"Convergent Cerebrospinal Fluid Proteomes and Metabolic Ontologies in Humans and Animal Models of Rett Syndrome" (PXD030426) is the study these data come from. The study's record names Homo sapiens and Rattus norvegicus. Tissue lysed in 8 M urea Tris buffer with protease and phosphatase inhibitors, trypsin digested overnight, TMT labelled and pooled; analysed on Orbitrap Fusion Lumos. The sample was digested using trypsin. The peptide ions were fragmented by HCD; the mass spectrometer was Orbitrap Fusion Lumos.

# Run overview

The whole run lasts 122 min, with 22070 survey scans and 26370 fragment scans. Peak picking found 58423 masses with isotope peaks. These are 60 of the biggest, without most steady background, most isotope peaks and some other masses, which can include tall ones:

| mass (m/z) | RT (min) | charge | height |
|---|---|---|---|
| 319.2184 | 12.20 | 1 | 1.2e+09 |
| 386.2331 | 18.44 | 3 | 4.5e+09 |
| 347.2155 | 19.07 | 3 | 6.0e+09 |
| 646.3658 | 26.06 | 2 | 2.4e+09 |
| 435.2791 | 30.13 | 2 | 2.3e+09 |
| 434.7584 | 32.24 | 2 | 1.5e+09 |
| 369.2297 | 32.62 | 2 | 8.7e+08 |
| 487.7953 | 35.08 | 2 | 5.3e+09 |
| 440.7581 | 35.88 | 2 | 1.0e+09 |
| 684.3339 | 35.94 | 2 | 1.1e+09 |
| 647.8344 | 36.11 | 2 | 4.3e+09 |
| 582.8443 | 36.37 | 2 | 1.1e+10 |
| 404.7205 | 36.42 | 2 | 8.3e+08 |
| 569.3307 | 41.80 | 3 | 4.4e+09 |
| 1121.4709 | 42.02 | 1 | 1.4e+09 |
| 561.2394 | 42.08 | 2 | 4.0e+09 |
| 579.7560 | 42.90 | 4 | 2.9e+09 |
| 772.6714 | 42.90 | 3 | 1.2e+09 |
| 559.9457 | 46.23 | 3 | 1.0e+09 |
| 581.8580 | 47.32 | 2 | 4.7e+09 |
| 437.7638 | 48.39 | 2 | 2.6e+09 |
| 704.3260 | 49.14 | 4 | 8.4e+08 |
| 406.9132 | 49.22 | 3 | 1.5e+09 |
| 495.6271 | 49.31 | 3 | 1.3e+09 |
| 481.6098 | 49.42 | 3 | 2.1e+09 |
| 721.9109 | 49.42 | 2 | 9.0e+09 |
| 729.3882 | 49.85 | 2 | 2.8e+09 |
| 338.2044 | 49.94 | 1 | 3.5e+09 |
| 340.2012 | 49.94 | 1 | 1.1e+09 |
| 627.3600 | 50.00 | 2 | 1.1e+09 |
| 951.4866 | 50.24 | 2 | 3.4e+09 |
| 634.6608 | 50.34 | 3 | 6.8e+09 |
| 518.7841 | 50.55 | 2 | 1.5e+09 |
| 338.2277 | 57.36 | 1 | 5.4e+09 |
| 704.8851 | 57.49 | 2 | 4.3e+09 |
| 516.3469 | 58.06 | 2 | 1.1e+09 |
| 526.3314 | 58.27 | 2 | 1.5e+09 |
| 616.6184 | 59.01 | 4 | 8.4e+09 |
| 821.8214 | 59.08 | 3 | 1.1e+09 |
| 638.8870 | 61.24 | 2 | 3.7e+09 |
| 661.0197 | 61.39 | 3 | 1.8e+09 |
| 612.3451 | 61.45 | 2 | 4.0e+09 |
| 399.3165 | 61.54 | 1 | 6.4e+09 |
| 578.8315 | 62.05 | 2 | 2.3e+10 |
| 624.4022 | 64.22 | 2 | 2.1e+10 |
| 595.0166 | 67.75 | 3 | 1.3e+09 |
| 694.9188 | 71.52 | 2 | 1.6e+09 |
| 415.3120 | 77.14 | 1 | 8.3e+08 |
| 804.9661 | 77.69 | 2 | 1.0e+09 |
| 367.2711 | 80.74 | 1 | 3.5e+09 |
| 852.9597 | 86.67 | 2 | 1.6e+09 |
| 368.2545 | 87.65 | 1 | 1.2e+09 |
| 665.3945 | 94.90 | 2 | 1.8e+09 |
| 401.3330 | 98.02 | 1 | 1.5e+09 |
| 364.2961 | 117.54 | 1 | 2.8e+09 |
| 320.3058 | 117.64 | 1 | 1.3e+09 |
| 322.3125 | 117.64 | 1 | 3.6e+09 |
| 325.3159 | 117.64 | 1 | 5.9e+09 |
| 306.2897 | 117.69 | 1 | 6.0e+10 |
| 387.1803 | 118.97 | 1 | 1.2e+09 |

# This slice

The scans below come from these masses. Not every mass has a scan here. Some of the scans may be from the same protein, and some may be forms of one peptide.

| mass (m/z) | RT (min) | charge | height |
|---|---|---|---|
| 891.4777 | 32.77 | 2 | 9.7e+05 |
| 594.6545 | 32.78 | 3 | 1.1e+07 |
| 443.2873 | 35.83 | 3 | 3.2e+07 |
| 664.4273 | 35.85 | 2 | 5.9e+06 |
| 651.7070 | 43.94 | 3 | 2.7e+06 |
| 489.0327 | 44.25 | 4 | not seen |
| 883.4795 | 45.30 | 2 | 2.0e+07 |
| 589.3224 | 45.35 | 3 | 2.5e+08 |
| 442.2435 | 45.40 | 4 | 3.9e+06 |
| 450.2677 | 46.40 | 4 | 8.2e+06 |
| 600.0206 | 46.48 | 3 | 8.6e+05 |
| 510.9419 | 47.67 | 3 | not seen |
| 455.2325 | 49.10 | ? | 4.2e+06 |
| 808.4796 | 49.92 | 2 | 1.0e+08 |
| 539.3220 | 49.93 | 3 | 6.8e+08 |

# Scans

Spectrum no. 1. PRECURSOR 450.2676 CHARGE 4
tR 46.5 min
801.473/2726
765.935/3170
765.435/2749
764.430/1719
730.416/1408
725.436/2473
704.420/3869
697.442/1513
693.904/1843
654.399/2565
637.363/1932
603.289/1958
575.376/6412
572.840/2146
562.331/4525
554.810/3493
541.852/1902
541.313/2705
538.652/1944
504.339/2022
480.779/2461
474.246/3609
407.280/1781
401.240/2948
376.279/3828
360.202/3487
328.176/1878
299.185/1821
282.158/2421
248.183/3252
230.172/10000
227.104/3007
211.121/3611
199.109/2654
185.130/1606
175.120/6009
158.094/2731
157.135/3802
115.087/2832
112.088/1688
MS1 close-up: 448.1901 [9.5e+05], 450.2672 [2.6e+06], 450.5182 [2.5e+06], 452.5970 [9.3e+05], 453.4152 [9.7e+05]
Proposed peptides:
1. LAARLEALK(+229.16)ENGGAR [0.99]
Explained peaks:
immonium R-NH3	112.088
a2	157.135
y1-NH3	158.094
y1	175.120
b2	185.130
cleaved tag	230.172
internal AAR	299.185
y4	360.202
y5	474.246
y7^2	480.779
y13^3	538.652
y14^3	562.331
y9^2	572.840
y6	603.289
y10^2	637.363
b6	654.399
y11^2	693.904
a7	697.442
b7	725.436

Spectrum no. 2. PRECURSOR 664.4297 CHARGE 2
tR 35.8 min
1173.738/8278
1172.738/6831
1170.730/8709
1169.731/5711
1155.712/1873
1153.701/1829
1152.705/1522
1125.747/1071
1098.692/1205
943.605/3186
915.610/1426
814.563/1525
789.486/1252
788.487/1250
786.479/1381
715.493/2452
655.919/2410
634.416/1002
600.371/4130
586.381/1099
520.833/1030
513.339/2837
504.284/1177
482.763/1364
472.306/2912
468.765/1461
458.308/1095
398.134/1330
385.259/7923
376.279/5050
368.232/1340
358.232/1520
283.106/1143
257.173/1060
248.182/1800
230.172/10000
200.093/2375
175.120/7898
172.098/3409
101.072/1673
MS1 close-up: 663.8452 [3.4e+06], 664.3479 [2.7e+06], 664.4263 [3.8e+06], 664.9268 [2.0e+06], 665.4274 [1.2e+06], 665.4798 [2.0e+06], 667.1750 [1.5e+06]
Proposed peptides:
1. (+229.16)-QK(+229.16)VEPLR [0.99]
Explained peaks:
immonium Q	101.072
y1	175.120
cleaved tag	230.172
b1	358.232
y3-NH3	368.232
y3	385.259
b4^2	472.306
b5^2	520.833
internal K(+229.16)VE	586.381
precursor-NH3^2	655.919
b2	715.493
b3	814.563
a4	915.610
b4	943.605

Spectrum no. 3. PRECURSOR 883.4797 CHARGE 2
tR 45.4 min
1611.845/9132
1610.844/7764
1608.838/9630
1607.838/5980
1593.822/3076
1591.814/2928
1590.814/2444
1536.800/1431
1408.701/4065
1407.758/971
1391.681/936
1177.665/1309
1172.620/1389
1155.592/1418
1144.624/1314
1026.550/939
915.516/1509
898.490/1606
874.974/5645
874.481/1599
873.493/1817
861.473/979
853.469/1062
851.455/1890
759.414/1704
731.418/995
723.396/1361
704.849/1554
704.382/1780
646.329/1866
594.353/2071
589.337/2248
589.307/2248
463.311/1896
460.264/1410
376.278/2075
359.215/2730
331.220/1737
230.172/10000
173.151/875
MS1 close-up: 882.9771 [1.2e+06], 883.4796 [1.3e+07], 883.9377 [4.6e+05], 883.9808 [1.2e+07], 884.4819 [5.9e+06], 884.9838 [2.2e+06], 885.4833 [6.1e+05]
Proposed peptides:
1. (+229.16)-ETEGLRQEMSK(+229.16) [0.99]
Explained peaks:
cleaved tag	230.172
a1	331.220
b1	359.215
y1	376.278
b2	460.264
y2	463.311
b3	589.307
y8^2	589.337
y3	594.353
b4	646.329
y10^2	704.382
y4	723.396
a5	731.418
b5	759.414
y5	851.455
precursor-H2O^2	874.481
precursor-NH3^2	874.974
b6-NH3	898.490
b6	915.516
b7-NH3	1026.550
a8	1144.624
b8-NH3	1155.592
b8	1172.620
y8	1177.665
y10	1407.758

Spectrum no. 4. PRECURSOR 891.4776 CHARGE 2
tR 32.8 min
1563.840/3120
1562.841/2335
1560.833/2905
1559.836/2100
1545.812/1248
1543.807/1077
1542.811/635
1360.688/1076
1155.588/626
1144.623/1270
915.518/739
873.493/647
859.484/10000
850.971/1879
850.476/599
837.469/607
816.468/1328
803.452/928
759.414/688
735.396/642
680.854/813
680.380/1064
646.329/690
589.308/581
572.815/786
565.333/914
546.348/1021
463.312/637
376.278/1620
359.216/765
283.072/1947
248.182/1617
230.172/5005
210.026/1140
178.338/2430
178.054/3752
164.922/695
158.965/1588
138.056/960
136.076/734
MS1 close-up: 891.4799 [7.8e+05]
Relative to scan 3, this peptide measures about 16.00 Da heavier. Shared peaks include scan 3's b1, b3, b4, b5, b6, y1 and y2.
Proposed peptides:
1. (+229.16)-ETEGLRQEM(+15.99)SK(+229.16) [0.90]
Explained peaks:
cleaved tag	230.172
b1	359.216
y1	376.278
y2	463.312
y3-CH4SO	546.348
b3	589.308
b4	646.329
b5	759.414
y5-CH4SO	803.452
precursor-CH4SO^2	859.484
b6	915.518
b8-NH3	1155.588

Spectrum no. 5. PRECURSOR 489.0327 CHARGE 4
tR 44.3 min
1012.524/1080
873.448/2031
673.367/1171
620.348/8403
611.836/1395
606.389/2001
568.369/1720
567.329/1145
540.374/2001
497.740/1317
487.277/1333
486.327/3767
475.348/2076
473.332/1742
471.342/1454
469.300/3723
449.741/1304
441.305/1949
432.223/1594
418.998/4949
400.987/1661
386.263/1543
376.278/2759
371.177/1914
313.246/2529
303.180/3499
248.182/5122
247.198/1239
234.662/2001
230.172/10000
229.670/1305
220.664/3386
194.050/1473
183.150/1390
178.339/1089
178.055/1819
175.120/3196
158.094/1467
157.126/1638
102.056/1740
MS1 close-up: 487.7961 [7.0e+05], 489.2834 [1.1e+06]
Proposed peptides:
1. QK(+229.16)VEPLRAELQEGAR [0.99]
Explained peaks:
immonium E	102.056
y1-NH3	158.094
y1	175.120
cleaved tag	230.172
b2-H2O^2	234.662
y3	303.180
y4	432.223
b2-NH3	469.300
b2	486.327
internal PLRAE	567.329
b3-NH3	568.369
y11-NH3^2	611.836
y11^2	620.348
y6	673.367
y8	873.448
y9-NH3	1012.524

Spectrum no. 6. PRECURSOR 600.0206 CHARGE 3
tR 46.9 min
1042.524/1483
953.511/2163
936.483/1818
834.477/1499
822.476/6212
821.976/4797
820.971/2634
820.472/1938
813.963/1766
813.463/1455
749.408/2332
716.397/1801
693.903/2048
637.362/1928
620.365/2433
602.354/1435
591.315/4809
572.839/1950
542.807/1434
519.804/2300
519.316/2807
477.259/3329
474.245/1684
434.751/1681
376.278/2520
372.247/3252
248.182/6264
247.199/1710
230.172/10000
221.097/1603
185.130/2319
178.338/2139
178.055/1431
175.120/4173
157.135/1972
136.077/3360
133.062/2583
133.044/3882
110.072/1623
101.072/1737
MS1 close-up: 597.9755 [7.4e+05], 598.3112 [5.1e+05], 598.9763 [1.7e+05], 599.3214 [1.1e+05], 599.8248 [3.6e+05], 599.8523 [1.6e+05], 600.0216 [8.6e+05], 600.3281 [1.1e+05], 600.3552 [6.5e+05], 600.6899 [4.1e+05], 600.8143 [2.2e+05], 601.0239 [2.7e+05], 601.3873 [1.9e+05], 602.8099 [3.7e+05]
The same neutral mass as scan 1, in a different charge state and at about the same time. Recurring here: scan 1's b2, y1, y5, y9^2, y10^2 and y11^2.
Proposed peptides:
1. LAARLEALK(+229.16)ENGGAR [0.85]
Explained peaks:
a2	157.135
y1	175.120
b2	185.130
cleaved tag	230.172
y5	474.245
y9^2	572.839
y10^2	637.362
y11^2	693.903
y14-NH3^2	834.477

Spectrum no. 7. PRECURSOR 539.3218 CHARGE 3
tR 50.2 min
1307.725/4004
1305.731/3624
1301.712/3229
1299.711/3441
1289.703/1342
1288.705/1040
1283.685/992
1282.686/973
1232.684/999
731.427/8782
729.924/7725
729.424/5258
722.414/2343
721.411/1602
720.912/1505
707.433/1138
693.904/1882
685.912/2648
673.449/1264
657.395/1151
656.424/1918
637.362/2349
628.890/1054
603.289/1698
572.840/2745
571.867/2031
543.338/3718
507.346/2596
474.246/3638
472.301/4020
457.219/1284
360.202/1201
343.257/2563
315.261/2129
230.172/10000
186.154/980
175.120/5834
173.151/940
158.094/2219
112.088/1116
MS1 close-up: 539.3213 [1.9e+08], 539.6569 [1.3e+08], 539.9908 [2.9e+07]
Against scan 6, this peptide measures about 182.10 Da lighter. Recurring here: that scan's y1, y5, y9^2 and y10^2.
Proposed peptides:
1. (+229.16)-LEALK(+229.16)ENGGAR [0.99]
Explained peaks:
immonium R-NH3	112.088
y1-NH3	158.094
y1	175.120
cleaved tag	230.172
a1	315.261
b1	343.257
y4	360.202
y5-NH3	457.219
b2	472.301
y5	474.246
b5^2	507.346
b3	543.338
b6^2	571.867
y9^2	572.840
y6	603.289
b7^2	628.890
y10^2	637.362
b4	656.424
b8^2	657.395
b9^2	685.912

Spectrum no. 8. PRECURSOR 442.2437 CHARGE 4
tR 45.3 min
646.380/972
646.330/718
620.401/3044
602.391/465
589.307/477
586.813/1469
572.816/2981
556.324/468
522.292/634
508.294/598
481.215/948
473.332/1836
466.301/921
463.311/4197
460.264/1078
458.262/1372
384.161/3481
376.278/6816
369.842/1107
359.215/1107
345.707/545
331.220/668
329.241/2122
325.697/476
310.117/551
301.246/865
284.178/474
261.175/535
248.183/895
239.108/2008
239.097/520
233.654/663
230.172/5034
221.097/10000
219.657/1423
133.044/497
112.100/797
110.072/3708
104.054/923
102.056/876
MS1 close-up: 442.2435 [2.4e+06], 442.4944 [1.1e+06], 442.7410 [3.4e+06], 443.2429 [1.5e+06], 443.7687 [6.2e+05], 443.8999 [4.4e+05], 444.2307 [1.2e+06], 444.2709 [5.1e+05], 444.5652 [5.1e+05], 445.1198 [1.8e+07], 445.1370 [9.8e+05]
The same neutral mass as scan 3, at another charge and at about the same time. Shared peaks include scan 3's b1, b2, b3, b4, y1 and y2.
Proposed peptides:
1. (+229.16)-ETEGLRQEMSK(+229.16) [0.99]
Explained peaks:
immonium E	102.056
immonium M	104.054
cleaved tag	230.172
a1	331.220
b1	359.215
y1	376.278
b6^2	458.262
b2	460.264
y2	463.311
b7^2	522.292
b8^2	586.813
b3	589.307
b4	646.330

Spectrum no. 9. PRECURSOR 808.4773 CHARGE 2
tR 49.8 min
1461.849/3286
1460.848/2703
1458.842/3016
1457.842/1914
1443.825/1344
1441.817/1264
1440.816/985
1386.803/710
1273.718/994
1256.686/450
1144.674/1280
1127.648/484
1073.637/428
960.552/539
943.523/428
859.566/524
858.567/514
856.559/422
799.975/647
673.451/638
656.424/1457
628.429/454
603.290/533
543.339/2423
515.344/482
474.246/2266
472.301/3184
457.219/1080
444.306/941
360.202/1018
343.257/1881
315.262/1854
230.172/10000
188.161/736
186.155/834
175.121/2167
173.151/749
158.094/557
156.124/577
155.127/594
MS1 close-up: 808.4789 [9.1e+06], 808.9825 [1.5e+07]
The same neutral mass as scan 7, at another charge and at about the same time. Recurring here: that scan's b1, b2, b3, b4, y1, y4, y5 and y6.
Proposed peptides:
1. (+229.16)-LEALK(+229.16)ENGGAR [0.99]
Explained peaks:
y1-NH3	158.094
y1	175.121
cleaved tag	230.172
a1	315.262
b1	343.257
y4	360.202
a2	444.306
y5-NH3	457.219
b2	472.301
y5	474.246
a3	515.344
b3	543.339
y6	603.290
a4	628.429
b4	656.424
precursor-NH3^2	799.975
y7-NH3	943.523
y7	960.552
y8	1073.637
y9-NH3	1127.648
y9	1144.674
y10-NH3	1256.686
y10	1273.718

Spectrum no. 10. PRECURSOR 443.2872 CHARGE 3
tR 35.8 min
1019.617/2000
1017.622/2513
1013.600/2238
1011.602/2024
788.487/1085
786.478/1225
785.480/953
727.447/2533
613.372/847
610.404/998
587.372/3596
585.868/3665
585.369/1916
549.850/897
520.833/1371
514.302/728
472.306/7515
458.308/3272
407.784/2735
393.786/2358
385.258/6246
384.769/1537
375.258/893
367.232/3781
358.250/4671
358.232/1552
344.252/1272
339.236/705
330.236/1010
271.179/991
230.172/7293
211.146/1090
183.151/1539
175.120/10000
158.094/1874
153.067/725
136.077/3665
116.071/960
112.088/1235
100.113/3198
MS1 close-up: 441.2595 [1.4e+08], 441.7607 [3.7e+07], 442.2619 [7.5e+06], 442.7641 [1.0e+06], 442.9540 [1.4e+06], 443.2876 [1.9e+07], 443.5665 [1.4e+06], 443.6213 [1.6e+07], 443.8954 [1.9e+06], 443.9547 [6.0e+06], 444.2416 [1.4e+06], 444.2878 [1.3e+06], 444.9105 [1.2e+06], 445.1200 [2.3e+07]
The same neutral mass as scan 2, at another charge and at about the same time. Shared peaks include scan 2's b1, b4^2, b5^2, y1 and y3.
Proposed peptides:
1. (+229.16)-QK(+229.16)VEPLR [0.99]
Explained peaks:
immonium R-NH3	112.088
y1-NH3	158.094
y1	175.120
internal PL-CO	183.151
internal PL	211.146
cleaved tag	230.172
y2-NH3	271.179
a1	330.236
b1	358.232
b2^2	358.250
y3	385.258
b3^2	407.784
b4^2	472.306
y4	514.302
b5^2	520.833
y5	613.372

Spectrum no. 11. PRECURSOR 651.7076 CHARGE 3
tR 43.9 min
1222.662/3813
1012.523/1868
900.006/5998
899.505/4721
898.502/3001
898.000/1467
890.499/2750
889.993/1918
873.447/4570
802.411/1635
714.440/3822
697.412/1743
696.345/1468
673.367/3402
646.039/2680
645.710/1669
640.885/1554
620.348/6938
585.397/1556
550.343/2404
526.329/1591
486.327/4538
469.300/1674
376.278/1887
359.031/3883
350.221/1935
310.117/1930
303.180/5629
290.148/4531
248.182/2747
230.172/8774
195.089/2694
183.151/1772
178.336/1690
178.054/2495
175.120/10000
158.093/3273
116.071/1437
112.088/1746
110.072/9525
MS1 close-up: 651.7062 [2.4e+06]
The same neutral mass as scan 5, in a different charge state and at about the same time. Shared peaks include that scan's b2, y1, y3, y6, y8 and y11^2.
Proposed peptides:
1. QK(+229.16)VEPLRAELQEGAR [0.99]
Explained peaks:
immonium R-NH3	112.088
y1-NH3	158.093
y1	175.120
cleaved tag	230.172
y3	303.180
b2-NH3	469.300
b2	486.327
b3	585.397
y11^2	620.348
b9^2	640.885
precursor-H2O^3	645.710
precursor-NH3^3	646.039
y6	673.367
b4-NH3	697.412
b4	714.440
y7	802.411
y8	873.447
y9-NH3	1012.523
y11-NH3	1222.662

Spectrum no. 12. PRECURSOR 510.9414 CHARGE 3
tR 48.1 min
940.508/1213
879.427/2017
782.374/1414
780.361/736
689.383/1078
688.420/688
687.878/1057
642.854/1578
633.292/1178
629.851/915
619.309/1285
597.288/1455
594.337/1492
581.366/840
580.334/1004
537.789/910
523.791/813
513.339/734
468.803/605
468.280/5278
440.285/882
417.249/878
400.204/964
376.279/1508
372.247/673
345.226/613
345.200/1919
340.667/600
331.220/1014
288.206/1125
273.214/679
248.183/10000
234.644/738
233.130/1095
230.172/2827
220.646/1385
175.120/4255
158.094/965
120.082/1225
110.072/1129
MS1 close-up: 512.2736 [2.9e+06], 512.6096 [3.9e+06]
Proposed peptides:
1. (+229.16)-THLAPYSDELR [0.99]
Explained peaks:
immonium H	110.072
y1-NH3	158.094
y1	175.120
cleaved tag	230.172
b2^2	234.644
y2	288.206
b1	331.220
y3	417.249
a2	440.285
b2	468.280
b3	581.366
y5	619.309
y6	782.374
y7	879.427

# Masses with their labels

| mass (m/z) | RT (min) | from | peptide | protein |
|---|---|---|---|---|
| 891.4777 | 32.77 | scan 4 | (+229.16)-ETEGLRQEM(+15.99)SK(+229.16) | APOA1 |
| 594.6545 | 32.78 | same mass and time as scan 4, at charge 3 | (+229.16)-ETEGLRQEM(+15.99)SK(+229.16) | APOA1 |
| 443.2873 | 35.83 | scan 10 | (+229.16)-QK(+229.16)VEPLR | APOA1 |
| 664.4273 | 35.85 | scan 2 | (+229.16)-QK(+229.16)VEPLR | APOA1 |
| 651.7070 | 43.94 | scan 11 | QK(+229.16)VEPLRAELQEGAR | APOA1 |
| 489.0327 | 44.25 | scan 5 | QK(+229.16)VEPLRAELQEGAR | APOA1 |
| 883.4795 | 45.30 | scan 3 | (+229.16)-ETEGLRQEMSK(+229.16) | APOA1 |
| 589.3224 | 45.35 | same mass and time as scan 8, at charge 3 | (+229.16)-ETEGLRQEMSK(+229.16) | APOA1 |
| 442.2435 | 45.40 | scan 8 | (+229.16)-ETEGLRQEMSK(+229.16) | APOA1 |
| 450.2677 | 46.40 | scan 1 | LAARLEALK(+229.16)ENGGAR | APOA1 |
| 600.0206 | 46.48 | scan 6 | LAARLEALK(+229.16)ENGGAR | APOA1 |
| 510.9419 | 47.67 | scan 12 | (+229.16)-THLAPYSDELR | APOA1 |
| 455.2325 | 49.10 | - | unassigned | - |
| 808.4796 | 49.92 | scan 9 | (+229.16)-LEALK(+229.16)ENGGAR | APOA1 |
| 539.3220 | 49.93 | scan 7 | (+229.16)-LEALK(+229.16)ENGGAR | APOA1 |

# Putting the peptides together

- Scans 1, 2, 3, 4, 5, 6, 7, 8, 9, 10, 11 and 12: 6 peptides of Apolipoprotein A-I (APOA1, P02647, Homo sapiens). These scans cover residues 102-112, 141-155, 185-195 and 198-212 of its 267 residues.